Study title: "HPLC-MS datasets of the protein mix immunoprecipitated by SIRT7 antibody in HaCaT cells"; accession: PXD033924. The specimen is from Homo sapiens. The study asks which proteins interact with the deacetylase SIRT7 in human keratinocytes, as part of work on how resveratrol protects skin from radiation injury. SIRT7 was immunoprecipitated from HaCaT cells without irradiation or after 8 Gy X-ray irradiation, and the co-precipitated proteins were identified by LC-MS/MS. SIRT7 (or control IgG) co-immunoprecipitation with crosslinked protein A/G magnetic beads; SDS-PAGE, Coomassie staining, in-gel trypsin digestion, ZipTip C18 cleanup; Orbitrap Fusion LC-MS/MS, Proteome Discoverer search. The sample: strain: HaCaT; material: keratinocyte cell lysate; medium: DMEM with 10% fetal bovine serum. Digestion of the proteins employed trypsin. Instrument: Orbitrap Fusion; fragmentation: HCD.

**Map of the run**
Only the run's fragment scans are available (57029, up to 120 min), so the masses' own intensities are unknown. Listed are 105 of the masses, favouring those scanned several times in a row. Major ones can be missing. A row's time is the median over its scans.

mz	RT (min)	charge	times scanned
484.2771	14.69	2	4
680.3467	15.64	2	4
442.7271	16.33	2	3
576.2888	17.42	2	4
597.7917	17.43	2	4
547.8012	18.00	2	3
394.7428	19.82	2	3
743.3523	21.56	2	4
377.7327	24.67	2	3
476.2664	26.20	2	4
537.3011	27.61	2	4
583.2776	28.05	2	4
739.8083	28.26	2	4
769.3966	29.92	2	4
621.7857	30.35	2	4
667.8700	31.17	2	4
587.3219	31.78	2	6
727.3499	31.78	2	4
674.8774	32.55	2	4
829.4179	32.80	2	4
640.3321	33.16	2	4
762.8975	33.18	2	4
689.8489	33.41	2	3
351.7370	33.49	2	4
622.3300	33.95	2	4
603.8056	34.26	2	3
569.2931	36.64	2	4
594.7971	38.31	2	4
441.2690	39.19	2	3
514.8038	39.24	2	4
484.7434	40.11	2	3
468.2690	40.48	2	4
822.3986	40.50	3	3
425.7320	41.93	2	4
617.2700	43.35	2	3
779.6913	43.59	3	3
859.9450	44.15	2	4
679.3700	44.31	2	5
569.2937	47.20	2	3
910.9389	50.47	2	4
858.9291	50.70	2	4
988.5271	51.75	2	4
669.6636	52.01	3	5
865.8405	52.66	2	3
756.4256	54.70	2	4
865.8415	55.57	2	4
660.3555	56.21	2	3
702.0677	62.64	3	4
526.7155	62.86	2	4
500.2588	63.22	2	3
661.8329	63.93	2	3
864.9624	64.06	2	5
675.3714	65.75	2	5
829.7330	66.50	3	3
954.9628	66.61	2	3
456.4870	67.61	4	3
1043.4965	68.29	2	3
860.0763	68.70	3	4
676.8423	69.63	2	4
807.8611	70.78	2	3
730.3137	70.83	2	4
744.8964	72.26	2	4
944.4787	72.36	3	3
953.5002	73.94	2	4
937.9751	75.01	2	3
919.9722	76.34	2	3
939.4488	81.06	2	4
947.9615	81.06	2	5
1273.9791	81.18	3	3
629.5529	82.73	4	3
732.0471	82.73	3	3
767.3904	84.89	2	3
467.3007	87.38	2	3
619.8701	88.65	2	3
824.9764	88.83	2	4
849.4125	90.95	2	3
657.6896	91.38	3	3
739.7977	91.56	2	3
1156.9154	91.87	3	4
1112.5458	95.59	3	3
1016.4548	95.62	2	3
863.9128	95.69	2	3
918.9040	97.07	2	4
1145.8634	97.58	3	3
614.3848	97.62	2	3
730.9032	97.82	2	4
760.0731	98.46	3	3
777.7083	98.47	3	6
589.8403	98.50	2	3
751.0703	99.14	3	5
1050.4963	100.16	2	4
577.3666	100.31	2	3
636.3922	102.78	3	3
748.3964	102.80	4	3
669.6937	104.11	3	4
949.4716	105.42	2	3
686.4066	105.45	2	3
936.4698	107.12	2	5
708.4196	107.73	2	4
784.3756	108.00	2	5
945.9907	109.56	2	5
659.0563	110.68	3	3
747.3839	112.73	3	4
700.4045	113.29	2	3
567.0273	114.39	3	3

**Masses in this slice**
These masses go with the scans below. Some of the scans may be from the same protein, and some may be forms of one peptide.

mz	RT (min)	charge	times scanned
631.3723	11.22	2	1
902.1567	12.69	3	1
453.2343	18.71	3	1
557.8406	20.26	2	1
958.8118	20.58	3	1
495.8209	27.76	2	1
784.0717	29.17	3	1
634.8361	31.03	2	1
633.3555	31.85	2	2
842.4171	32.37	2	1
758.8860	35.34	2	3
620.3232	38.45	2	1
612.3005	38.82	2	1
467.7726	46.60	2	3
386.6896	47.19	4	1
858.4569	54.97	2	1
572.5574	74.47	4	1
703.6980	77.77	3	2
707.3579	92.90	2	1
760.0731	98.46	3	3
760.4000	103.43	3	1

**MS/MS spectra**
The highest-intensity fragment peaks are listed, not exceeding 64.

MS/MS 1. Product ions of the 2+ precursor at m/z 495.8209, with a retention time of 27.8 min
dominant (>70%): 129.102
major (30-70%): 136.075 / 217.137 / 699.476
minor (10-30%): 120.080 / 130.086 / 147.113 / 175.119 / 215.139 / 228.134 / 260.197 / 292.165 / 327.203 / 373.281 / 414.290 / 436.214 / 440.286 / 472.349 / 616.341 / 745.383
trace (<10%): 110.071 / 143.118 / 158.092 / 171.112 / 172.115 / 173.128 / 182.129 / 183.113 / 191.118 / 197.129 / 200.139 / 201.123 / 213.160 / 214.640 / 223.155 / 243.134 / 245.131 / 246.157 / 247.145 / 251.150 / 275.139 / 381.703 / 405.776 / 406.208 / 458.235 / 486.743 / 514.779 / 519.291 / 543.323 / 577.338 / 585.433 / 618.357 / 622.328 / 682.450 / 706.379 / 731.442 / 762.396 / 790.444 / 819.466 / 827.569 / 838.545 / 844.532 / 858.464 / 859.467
Leading candidate: YKNIVLLK
Confidence: 99%
Protein: Gamma-interferon-inducible protein 16 (IFI16, Q16666)
Peak labels:
y1-H2O: 129.102
y6: 699.476
Y immonium: 136.075
y1: 147.113
y7^2: 414.290
int(NIV): 327.203
int(NIVL): 440.286
b2: 292.165
y2: 260.197
y1-NH3: 130.086
y3: 373.281
y4: 472.349
b6: 731.442
y7: 827.569
y5: 585.433
b2-NH3: 275.139
y7-NH3^2: 405.776
b3: 406.208
b5: 618.357
y6-NH3: 682.450
b4: 519.291
b7: 844.532

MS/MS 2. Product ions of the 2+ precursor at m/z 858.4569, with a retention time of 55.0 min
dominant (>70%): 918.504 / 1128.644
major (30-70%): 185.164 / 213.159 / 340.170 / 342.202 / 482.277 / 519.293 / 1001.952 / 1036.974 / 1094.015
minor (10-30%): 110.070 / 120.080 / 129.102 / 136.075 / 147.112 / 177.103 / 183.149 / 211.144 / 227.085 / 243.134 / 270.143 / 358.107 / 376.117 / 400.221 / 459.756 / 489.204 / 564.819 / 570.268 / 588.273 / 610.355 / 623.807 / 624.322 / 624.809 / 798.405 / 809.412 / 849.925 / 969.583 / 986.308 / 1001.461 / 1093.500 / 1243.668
Leading candidate: VLEMDPLPSSKPFQK
Confidence: 99%
Protein: Spermatid perinuclear RNA-binding protein (STRBP, Q96SI9)
Peak labels:
y10: 1128.644
y8: 918.504
a2: 185.164
b2: 213.159
y4: 519.293
b3: 342.202
int(EMD): 376.117
y10^2: 564.819
y1-H2O: 129.102
y11: 1243.668
F immonium: 120.080
int(PSSK): 400.221
b5: 588.273
int(LE): 243.134
int(LEMD): 489.204
b7: 798.405
int(PL-CO): 183.149
y1: 147.112
y8^2: 459.756
int(EMD-H2O): 358.107
int(PL): 211.144
int(PLPSSK): 610.355

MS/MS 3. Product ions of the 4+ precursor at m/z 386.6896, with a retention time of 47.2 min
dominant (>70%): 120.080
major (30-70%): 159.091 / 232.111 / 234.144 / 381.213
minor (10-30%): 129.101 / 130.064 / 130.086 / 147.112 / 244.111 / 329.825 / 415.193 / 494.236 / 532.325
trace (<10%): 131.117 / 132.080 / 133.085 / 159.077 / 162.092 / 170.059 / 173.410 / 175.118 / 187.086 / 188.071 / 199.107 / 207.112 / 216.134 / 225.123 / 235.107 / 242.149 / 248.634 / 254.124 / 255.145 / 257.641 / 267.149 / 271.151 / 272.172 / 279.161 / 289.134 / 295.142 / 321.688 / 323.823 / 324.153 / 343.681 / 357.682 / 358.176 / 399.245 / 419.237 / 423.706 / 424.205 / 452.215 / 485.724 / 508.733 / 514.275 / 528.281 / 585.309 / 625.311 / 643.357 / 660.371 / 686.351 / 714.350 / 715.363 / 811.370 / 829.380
Leading candidate: NRKDAEDWFFSK as its M+1 isotope
Confidence: 99%
Protein: Keratin, type I cytoskeletal 17 (KRT17, Q04695) (or a close relative)
Peak labels:
F immonium: 120.080
y2: 234.144
W immonium: 159.091
y3: 381.213
y1: 147.112
y1-H2O: 129.101
y1-NH3: 130.086
b7^2: 415.193
b4: 514.275
y2-H2O: 216.134
b7: 829.380
b6: 714.350
int(FS-CO): 207.112
y4: 528.281
b2: 271.151
b4^2: 257.641
b5: 585.309
b2-NH3: 254.124
b3: 399.245
b4-H2O^2: 248.634
b6^2: 357.682
int(FF-CO): 267.149
int(FF): 295.142
int(FS): 235.107
b7-H2O: 811.370

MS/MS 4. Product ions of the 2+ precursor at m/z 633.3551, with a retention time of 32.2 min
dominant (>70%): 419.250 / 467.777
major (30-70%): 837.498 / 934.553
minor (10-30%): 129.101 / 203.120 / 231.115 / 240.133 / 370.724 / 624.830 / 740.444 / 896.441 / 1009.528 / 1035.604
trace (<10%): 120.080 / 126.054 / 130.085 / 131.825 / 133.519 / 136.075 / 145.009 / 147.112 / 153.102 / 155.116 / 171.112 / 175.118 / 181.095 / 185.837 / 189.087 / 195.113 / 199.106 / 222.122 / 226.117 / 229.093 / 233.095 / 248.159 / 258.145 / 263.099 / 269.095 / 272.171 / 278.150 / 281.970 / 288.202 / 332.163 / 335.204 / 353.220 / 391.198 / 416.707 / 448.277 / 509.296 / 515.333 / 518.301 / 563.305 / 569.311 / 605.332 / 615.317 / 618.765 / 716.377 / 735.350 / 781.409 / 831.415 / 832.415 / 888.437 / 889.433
Leading candidate: VMTPPPQGAVIR
Confidence: 99%
Protein: Tumor protein 63 (TP63, Q9H3D4)
Peak labels:
y9^2: 467.777
y8^2: 419.250
y9: 934.553
y8: 837.498
y7: 740.444
b2: 231.115
a2: 203.120
parent-NH3^2: 624.830
y7^2: 370.724
y10: 1035.604
y10-H2O^2: 509.296
y10^2: 518.301
int(AV): 171.112
b3: 332.163
y1: 175.118
int(TP): 199.106
int(TP-H2O): 181.095
y5: 515.333
int(MT): 233.095
int(PP): 195.113
y2: 288.202
int(PQ): 226.117

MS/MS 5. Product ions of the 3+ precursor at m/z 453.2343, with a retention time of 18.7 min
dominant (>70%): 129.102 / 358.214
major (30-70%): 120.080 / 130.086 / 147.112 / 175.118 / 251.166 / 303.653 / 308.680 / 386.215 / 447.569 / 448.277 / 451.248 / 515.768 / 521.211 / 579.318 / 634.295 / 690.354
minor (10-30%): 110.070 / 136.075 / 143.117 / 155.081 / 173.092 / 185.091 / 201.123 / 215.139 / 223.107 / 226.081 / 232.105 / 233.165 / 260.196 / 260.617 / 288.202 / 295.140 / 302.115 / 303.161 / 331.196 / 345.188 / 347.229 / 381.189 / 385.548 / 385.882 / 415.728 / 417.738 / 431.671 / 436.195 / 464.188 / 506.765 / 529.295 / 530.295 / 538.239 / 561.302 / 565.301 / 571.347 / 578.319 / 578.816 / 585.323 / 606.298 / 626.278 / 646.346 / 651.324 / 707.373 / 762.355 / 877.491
Leading candidate: QNTHGIQMTSIK
Confidence: 99%
Protein: Tumor protein 63 (TP63, Q9H3D4)
Peak labels:
y1-H2O: 129.102
y1: 147.112
b5-NH3: 521.211
y4: 448.277
y5: 579.318
b6-NH3: 634.295
y1-NH3: 130.086
y6-NH3: 690.354
y3: 347.229
b7-NH3: 762.355
y6: 707.373
H immonium: 110.070
b4-H2O^2: 232.105
b11^2: 606.298
y2: 260.196
b7-H2O^2: 381.189
b4-NH3: 464.188
b6: 651.324
b5-H2O^2: 260.617
y6-H2O^2: 345.188
y8: 877.491
b5: 538.239
b2-NH3: 226.081
y5-H2O: 561.302

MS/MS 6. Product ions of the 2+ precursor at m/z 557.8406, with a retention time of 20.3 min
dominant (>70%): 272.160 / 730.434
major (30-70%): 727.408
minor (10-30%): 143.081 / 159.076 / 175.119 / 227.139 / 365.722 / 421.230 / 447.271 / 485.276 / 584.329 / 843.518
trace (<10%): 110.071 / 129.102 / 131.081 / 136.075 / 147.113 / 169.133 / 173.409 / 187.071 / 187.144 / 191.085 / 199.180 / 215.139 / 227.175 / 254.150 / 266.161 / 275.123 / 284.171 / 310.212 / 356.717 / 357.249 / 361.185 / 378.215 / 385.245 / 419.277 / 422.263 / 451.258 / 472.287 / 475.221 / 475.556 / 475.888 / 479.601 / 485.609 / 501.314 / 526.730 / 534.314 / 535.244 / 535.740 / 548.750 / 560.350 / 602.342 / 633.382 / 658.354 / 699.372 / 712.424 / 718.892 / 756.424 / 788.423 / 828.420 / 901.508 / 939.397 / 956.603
Leading candidate: SALLPVLHHK
Confidence: 99%
Protein: Sister chromatid cohesion protein PDS5 homolog B (PDS5B, Q9NTI5)
Peak labels:
y6: 730.434
b3: 272.160
y6^2: 365.722
b2: 159.076
y3: 421.230
int(PVLHH): 584.329
int(PVLH): 447.271
y7: 843.518
y7^2: 422.263
y4: 534.314
y2: 284.171
a2: 131.081
int(LL-CO): 199.180
y1-H2O: 129.102
H immonium: 110.071
b4: 385.245
int(HH): 275.123
y2-H2O: 266.161
y8: 956.603
b3-H2O: 254.150
a4: 357.249
y5: 633.382
int(LL): 227.175
y1: 147.113
int(LPV): 310.212

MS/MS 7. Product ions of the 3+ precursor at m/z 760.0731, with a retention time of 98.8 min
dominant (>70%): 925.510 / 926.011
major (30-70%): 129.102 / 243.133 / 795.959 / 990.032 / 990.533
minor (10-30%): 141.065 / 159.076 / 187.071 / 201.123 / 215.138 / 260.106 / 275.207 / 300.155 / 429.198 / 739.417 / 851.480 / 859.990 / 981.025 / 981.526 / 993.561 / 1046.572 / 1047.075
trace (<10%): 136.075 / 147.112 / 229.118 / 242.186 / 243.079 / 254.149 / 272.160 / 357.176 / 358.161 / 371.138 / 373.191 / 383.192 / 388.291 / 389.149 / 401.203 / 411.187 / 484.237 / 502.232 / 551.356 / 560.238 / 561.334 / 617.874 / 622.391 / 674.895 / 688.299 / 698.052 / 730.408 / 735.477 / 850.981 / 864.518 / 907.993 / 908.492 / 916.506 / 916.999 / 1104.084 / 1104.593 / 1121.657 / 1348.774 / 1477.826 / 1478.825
Leading candidate: ADLEMQIENLKEELAYLKK
Confidence: 99%
Protein: Keratin, type I cytoskeletal 17 (KRT17, Q04695) (or a close relative)
Peak labels:
y15^2 isotope: 926.011
y15^2: 925.510
y16^2 isotope: 990.533
y16^2: 990.032
y1-H2O: 129.102
y13^2: 795.959
int(LE): 243.133
y14^2: 859.990
y14-NH3^2: 851.480
b3: 300.155
y17^2 isotope: 1047.075
b2: 187.071
b4: 429.198
y16-H2O^2 isotope: 981.526
y12^2: 739.417
y2: 275.207
int(LE-CO): 215.138
y8: 993.561
y17^2: 1046.572
int(MQ): 260.106
y16-H2O^2: 981.025
int(DL-CO): 201.123
a2: 159.076
y4: 551.356
y11^2: 674.895
y9: 1121.657
int(LK): 242.186
int(DLE): 358.161
y18^2 isotope: 1104.593
int(DL): 229.118
y14-H2O^2: 850.981
y3: 388.291
Y immonium: 136.075
y5: 622.391
a4: 401.203
y15-NH3^2: 916.999
y1: 147.112
int(EMQ): 389.149
int(EMQ-H2O): 371.138
a3: 272.160
y6: 735.477
b4-H2O: 411.187
int(IEN): 357.176
y12 isotope: 1478.825
y11: 1348.774
b5: 560.238
y18^2: 1104.084
int(LEMQ): 502.232
y12-H2O^2: 730.408
y9^2: 561.334
y12: 1477.826
y15-H2O^2: 916.506
y10^2: 617.874
y7: 864.518
int(MQI): 373.191
y17^3: 698.052
b6: 688.299

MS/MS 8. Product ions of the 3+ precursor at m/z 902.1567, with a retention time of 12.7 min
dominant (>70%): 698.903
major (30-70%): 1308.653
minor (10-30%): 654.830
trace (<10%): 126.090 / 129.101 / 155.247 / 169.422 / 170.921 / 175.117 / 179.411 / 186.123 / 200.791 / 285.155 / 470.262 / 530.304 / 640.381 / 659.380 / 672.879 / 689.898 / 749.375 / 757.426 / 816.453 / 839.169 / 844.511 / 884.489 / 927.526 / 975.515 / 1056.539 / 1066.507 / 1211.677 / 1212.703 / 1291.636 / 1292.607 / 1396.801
Leading candidate: IINDLLARSIGMVEVNTVDKYQGR
Confidence: 30%
Protein: DNA replication ATP-dependent helicase/nuclease DNA2 (DNA2, P51530), if the peptide is right
Peak labels:
b13^2: 698.903
y11: 1308.653
y11^2: 654.830
b13: 1396.801
y11-NH3: 1291.636
y1: 175.117
b13-H2O^2: 689.898

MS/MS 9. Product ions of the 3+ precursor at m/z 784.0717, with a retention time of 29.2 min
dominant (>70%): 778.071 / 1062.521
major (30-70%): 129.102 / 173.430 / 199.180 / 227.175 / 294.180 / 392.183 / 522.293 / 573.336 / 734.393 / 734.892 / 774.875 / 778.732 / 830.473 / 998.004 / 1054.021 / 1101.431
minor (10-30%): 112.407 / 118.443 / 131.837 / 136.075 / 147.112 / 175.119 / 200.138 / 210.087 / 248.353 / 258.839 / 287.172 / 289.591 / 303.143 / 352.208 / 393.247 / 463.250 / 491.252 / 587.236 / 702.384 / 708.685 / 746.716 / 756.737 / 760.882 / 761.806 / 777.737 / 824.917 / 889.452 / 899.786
Leading candidate: LLEGEDAHLTQYKKEPVTTR with a sodium ion in place of a proton (+21.982 Da) (unlocalised)
Confidence: 40%
Protein: Keratin, type I cytoskeletal 17 (KRT17, Q04695) (or a close relative), if the peptide is right
Peak labels:
y18^2: 1062.521
parent-H2O^3: 778.071
y17^2: 998.004
a2: 199.180
y5: 573.336
b2: 227.175
y18-NH3^2: 1054.021
y7: 830.473
b14^2: 824.917
y18^3: 708.685
y1: 175.119
b15^2: 889.452
b13^2: 760.882
y6: 702.384
y5^2: 287.172
Y immonium: 136.075

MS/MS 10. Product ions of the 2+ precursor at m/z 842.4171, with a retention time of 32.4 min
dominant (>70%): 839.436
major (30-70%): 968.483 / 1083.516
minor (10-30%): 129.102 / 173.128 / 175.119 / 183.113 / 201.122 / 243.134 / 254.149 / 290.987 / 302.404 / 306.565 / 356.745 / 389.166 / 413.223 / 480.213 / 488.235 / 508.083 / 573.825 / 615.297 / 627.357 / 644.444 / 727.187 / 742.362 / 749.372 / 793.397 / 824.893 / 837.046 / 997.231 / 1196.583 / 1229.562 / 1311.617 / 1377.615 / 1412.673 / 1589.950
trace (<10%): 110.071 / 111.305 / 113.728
Leading candidate: VTATDLDEPDTLHTR
Confidence: 99%
Protein: Desmocollin-1 (DSC1, Q08554)
Peak labels:
y7: 839.436
y9: 1083.516
y8: 968.483
y11: 1311.617
b3-H2O: 254.149
y5: 627.357
y10: 1196.583
y12: 1412.673
b2-H2O: 183.113
int(TATD): 389.166
b2: 201.122
y3: 413.223
a2: 173.128
y13^2: 742.362
y1: 175.119
b5: 488.235
H immonium: 110.071

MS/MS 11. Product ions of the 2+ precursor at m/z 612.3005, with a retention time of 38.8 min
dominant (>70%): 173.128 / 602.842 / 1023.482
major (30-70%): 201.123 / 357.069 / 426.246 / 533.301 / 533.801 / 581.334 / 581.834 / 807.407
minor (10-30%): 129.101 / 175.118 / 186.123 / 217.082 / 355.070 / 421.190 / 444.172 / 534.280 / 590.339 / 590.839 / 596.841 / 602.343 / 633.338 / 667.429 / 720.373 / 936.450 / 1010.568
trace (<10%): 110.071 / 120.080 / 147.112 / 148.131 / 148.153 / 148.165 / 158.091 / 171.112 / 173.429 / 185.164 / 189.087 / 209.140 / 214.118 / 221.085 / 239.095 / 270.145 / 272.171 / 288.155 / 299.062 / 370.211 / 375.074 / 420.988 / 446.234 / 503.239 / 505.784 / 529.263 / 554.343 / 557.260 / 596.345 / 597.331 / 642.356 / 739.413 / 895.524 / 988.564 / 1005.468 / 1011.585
Leading candidate: SLSESSVIMDR
Confidence: 99%
Protein: Zinc finger protein 106 (ZNF106, Q9H2Y7)
Peak labels:
a2: 173.128
y9: 1023.482
y7: 807.407
b2: 201.123
y4: 534.280
y1: 175.118
y6: 720.373
y8: 936.450
y5: 633.338
y3: 421.190
b3-H2O: 270.145
y9-H2O^2: 503.239
b3: 288.155
y9-H2O: 1005.468
y1-NH3: 158.091

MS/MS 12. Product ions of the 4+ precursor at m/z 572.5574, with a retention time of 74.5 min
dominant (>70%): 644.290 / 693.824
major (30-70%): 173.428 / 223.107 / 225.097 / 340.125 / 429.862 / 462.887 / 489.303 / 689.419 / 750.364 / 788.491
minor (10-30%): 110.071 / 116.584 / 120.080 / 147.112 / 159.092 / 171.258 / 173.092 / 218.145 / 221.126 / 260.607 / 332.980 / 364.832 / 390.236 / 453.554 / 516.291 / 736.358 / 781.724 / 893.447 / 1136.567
Leading candidate: SHDPEEAIRHDVIVSIVTAAK
Confidence: 90%
Protein: Sister chromatid cohesion protein PDS5 homolog B (PDS5B, Q9NTI5)
Peak labels:
b12^2: 693.824
b11^2: 644.290
y7: 689.419
b11^3: 429.862
b13^2: 750.364
b2: 225.097
y5: 489.303
b3: 340.125
b12^3: 462.887
y8: 788.491
y4: 390.236
y1: 147.112
int(TA): 173.092
H immonium: 110.071

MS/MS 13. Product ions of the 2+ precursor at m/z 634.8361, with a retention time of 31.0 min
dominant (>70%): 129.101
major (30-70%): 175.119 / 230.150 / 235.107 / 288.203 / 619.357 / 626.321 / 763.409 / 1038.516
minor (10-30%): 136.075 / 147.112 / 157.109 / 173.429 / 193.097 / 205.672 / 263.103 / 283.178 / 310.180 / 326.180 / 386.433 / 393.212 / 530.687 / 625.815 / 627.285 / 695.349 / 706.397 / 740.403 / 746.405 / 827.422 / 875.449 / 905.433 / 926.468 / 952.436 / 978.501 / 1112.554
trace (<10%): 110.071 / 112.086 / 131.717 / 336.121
Leading candidate: RWWAASPAPAR
Confidence: 90%
Protein: LEM domain-containing protein 2 (LEMD2, Q8NC56)
Peak labels:
parent-NH3^2: 626.321
y1: 175.119
y10: 1112.554
y3-NH3: 326.180
b8: 926.468
y8: 740.403
y1-H2O: 157.109
R-NH3 immonium: 112.086

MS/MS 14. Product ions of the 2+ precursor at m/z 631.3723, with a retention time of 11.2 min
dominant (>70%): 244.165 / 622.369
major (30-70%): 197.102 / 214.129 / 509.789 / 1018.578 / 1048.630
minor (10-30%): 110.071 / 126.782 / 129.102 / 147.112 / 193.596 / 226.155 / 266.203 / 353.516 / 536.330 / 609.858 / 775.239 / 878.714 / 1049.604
Leading candidate: GRPPKPLGGGTPK
Confidence: 90%
Protein: Sister chromatid cohesion protein PDS5 homolog B (PDS5B, Q9NTI5)
Peak labels:
parent-H2O^2: 622.369
y2: 244.165
b11: 1018.578
b2: 214.129
b11^2: 509.789
b2-NH3: 197.102
y1: 147.112
b5: 536.330
y1-H2O: 129.102
y2-H2O: 226.155

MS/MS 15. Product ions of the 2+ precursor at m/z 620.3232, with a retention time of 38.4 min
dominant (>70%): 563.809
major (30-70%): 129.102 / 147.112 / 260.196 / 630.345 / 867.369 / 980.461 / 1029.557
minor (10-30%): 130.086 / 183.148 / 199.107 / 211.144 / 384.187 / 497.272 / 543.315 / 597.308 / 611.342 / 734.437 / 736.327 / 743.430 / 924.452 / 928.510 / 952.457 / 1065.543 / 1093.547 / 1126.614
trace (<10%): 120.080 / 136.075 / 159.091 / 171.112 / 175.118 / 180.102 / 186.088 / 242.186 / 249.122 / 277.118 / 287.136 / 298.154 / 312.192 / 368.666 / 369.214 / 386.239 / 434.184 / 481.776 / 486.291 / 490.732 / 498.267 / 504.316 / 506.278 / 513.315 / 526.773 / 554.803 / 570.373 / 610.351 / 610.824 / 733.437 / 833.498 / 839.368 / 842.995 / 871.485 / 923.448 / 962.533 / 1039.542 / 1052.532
Leading candidate: GRETYEMLLK
Confidence: 90%
Protein: Tumor protein 63 (TP63, Q9H3D4)
Peak labels:
b8: 980.461
y2: 260.196
y1: 147.112
b7: 867.369
y1-H2O: 129.102
b6: 736.327
b9: 1093.547
y1-NH3: 130.086
a8: 952.457
a9: 1065.543
Y immonium: 136.075
b8^2: 490.732
y2-H2O: 242.186
b7^2: 434.184
y4: 504.316
b6^2: 368.666
a7: 839.368
Likely also present: LPTGQISGPEIK/2 at m/z 620.35, with b2 211.144, b3 312.192, b4 369.214, y4 486.291, b5 497.272, y5 543.315, y6 630.345, y7 743.430, y8 871.485, y9 928.510, y10 1029.557, y11 1126.614

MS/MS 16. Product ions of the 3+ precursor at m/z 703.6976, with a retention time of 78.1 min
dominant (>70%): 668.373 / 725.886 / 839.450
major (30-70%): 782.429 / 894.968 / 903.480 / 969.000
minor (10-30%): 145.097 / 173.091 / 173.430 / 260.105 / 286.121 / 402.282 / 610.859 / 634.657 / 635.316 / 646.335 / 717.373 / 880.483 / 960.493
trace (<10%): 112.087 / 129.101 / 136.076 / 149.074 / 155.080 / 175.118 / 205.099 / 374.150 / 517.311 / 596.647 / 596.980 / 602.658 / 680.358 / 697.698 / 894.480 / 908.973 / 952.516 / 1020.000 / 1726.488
Leading candidate: ATMQNLN[Deamidated]DRLASYLDKVR
Confidence: 99%
Protein: Keratin, type I cytoskeletal 17 (KRT17, Q04695) (or a close relative)
Peak labels:
y11^2: 668.373
y14^2: 839.450
y12^2: 725.886
y15^2: 903.480
y16^2: 969.000
y15-NH3^2: 894.968
y13^2: 782.429
y3: 402.282
y10^2: 610.859
a2: 145.097
y16^3: 646.335
b2: 173.091
y7: 880.483
y16-NH3^2: 960.493
int(MQ): 260.105
b3-H2O: 286.121
y12-NH3^2: 717.373
parent-H2O^3: 697.698
y1: 175.118
y15-H2O^2: 894.480
y4: 517.311
y15^3: 602.658
int(MQN): 374.150
b2-H2O: 155.080
Y immonium: 136.076
R-NH3 immonium: 112.087

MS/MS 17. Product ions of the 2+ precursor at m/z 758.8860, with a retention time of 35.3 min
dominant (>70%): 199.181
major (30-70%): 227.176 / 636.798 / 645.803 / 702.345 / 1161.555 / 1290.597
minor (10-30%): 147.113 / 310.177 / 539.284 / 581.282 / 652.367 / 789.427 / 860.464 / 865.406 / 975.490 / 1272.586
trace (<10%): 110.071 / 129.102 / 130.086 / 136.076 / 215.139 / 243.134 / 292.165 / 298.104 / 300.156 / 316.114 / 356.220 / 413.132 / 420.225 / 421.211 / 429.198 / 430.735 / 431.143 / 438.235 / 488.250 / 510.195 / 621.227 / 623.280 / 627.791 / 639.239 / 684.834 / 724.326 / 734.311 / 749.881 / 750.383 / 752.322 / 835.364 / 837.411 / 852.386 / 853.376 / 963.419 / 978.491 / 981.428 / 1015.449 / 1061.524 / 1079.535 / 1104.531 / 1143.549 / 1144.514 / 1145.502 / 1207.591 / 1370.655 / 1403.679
Leading candidate: LLEGEDAHLTQYK
Confidence: 99%
Protein: Keratin, type I cytoskeletal 17 (KRT17, Q04695) (or a close relative)
Peak labels:
a2: 199.181
b2: 227.176
y11^2: 645.803
y11: 1290.597
y10: 1161.555
y12^2: 702.345
y11-H2O^2: 636.798
y4: 539.284
y2: 310.177
y10^2: 581.282
y6: 789.427
y5: 652.367
y8: 975.490
y7: 860.464
y1: 147.113
y11-H2O: 1272.586
b8: 865.406
int(LE): 243.134
parent-H2O^2 isotope: 750.383
y1-H2O: 129.102
y3: 438.235
y9: 1104.531
b9: 978.491
Y immonium: 136.076
parent-H2O^2: 749.881
b3: 356.220
y1-NH3: 130.086
b11: 1207.591
int(LT): 215.139
y3-NH3: 421.211
H immonium: 110.071
int(LEG): 300.156
a8: 837.411
y3-H2O: 420.225
b10: 1079.535
int(EGE): 316.114
int(EGED): 431.143
y8^2: 488.250
y12: 1403.679
b12: 1370.655
int(EGE-H2O): 298.104
int(LEGE): 429.198
y2-H2O: 292.165
y10-H2O: 1143.549
y7^2: 430.735
b10-H2O: 1061.524

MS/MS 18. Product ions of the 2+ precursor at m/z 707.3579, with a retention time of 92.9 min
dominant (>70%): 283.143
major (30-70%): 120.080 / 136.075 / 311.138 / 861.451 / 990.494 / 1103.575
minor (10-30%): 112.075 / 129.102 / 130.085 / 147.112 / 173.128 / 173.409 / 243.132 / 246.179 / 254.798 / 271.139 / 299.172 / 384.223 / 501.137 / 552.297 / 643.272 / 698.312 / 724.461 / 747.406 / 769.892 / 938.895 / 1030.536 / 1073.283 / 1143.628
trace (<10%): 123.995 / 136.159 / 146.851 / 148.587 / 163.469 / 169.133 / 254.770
Leading candidate: FYLENLEQMVK
Confidence: 99%
Protein: Nucleolar complex protein 3 homolog (NOC3L, Q8WTT2)
Peak labels:
a2: 283.143
y9: 1103.575
Y immonium: 136.075
b2: 311.138
F immonium: 120.080
y7: 861.451
y8: 990.494
y1: 147.112
y6: 747.406
int(LE): 243.132
y2: 246.179
y1-H2O: 129.102
y9^2: 552.297
y1-NH3: 130.085

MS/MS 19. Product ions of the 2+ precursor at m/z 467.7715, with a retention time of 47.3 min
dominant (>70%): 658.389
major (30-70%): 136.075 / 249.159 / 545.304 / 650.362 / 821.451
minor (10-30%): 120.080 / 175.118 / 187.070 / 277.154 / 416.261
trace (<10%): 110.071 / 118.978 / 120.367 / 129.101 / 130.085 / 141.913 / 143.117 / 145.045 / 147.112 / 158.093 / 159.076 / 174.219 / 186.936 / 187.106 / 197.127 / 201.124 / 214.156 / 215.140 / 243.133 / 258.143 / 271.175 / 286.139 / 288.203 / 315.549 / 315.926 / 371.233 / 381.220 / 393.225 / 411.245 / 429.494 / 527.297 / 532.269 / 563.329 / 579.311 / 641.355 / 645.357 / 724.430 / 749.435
Leading candidate: LYLEQLR
Confidence: 99%
Protein: U3 small nucleolar RNA-interacting protein 2 (RRP9, O43818)
Peak labels:
y5: 658.389
a2: 249.159
Y immonium: 136.075
y6: 821.451
y4: 545.304
b2: 277.154
y1: 175.118
y3: 416.261
y5-NH3: 641.355
y2-NH3: 271.175
int(LE): 243.133
y4-H2O: 527.297
y2: 288.203
y1-NH3: 158.093
int(LE-CO): 215.140

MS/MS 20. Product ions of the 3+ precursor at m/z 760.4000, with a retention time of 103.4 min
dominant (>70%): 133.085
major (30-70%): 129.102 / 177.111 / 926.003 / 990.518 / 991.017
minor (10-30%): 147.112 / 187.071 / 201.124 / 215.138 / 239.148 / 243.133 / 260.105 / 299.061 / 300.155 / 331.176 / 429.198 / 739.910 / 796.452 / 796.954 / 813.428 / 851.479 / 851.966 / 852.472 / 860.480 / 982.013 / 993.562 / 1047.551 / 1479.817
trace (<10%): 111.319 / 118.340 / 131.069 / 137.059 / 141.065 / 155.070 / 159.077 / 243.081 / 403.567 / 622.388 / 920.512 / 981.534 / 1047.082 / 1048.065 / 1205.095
Relative to scan 7, this peptide measures about 0.98 Da heavier. The peaks in common include scan 7's b2, b3, b4, y1, y5 and y8. Shifted by that mass, divided by the ion's charge: scan 7's y12^2 to 739.910, y13^2 to 796.452, y14^2 to 860.480, y15^2 to 926.003, y16^2 to 990.518.
Leading candidate: ADLEMQIEN[Deamidated]LKEELAYLKK
Confidence: 95%
Protein: Keratin, type I cytoskeletal 17 (KRT17, Q04695) (or a close relative)
Peak labels:
y15^2: 926.003
y16^2 isotope: 991.017
y1-H2O: 129.102
y16^2: 990.518
y13^2 isotope: 796.954
y13^2: 796.452
y14-NH3^2 isotope: 852.472
b2: 187.071
y14^2: 860.480
y14-NH3^2: 851.966
y8: 993.562
b3: 300.155
y12^2: 739.910
y14-H2O^2: 851.479
y1: 147.112
y16-NH3^2: 982.013
b4: 429.198
a2: 159.077
y5: 622.388

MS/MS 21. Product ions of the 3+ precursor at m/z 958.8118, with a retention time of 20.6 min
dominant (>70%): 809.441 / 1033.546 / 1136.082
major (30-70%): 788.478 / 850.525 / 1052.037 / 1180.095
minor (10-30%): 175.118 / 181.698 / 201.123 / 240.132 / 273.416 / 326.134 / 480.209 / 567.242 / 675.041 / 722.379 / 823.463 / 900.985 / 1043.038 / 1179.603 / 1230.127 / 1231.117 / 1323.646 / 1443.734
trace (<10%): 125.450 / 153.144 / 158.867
Leading candidate: EVDATSPAPSTSSTVKTEGAEATPGAQKR as its M+1 isotope
Confidence: 60%
Protein: Gamma-interferon-inducible protein 16 (IFI16, Q16666), if the peptide is right
Peak labels:
y23^2: 1136.082
y24^2 isotope: 1180.095
y21^2: 1052.037
b3-H2O: 326.134
y24^2: 1179.603
y1: 175.118
y21-H2O^2: 1043.038
y25^2: 1230.127
y14: 1443.734
a2: 201.123
y14^2: 722.379

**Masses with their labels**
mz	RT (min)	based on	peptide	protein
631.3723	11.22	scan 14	GRPPKPLGGGTPK	PDS5B
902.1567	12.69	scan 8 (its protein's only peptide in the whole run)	IINDLLARSIGMVEVNTVDKYQGR (only a guess)	DNA2, if the peptide is right (rests on one peptide)
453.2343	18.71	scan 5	QNTHGIQMTSIK	TP63
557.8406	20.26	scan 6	SALLPVLHHK	PDS5B
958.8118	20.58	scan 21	EVDATSPAPSTSSTVKTEGAEATPGAQKR as its M+1 isotope (uncertain)	IFI16, if the peptide is right
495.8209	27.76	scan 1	YKNIVLLK	IFI16
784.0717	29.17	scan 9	LLEGEDAHLTQYKKEPVTTR, carrying a sodium ion in place of a proton (+21.982 Da) at an undetermined site (only a guess)	KRT17 (or a close relative), if the peptide is right
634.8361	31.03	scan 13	RWWAASPAPAR	LEMD2
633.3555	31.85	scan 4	VMTPPPQGAVIR	TP63
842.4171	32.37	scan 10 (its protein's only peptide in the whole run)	VTATDLDEPDTLHTR	DSC1 (rests on one peptide)
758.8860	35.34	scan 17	LLEGEDAHLTQYK	KRT17 (or a close relative)
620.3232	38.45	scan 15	GRETYEMLLK	TP63
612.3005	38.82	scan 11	SLSESSVIMDR	ZNF106
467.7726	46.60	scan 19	LYLEQLR	RRP9
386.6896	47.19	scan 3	NRKDAEDWFFSK as its M+1 isotope	KRT17 (or a close relative)
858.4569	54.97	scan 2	VLEMDPLPSSKPFQK	STRBP
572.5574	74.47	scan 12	SHDPEEAIRHDVIVSIVTAAK	PDS5B
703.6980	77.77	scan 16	ATMQNLN[Deamidated]DRLASYLDKVR	KRT17 (or a close relative)
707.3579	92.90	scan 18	FYLENLEQMVK	NOC3L
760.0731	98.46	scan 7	ADLEMQIENLKEELAYLKK	KRT17 (or a close relative)
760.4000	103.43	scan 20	ADLEMQIEN[Deamidated]LKEELAYLKK	KRT17 (or a close relative)

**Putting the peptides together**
- Scans 3, 7, 16, 17 and 20: 4 peptides of Keratin, type I cytoskeletal 17 (KRT17, Q04695). These scans cover residues 86-103, 202-220, 267-278 and 387-399 of its 432 residues. Scan 9 may belong here too.
- Scans 4, 5 and 15: 3 peptides of Tumor protein 63 (TP63, Q9H3D4). These scans cover residues 215-226, 380-391 and 407-416 of its 680 residues.
- Scans 6, 12 and 14: 3 peptides of Sister chromatid cohesion protein PDS5 homolog B (PDS5B, Q9NTI5). These scans cover residues 359-379, 708-717 and 1291-1303 of its 1447 residues.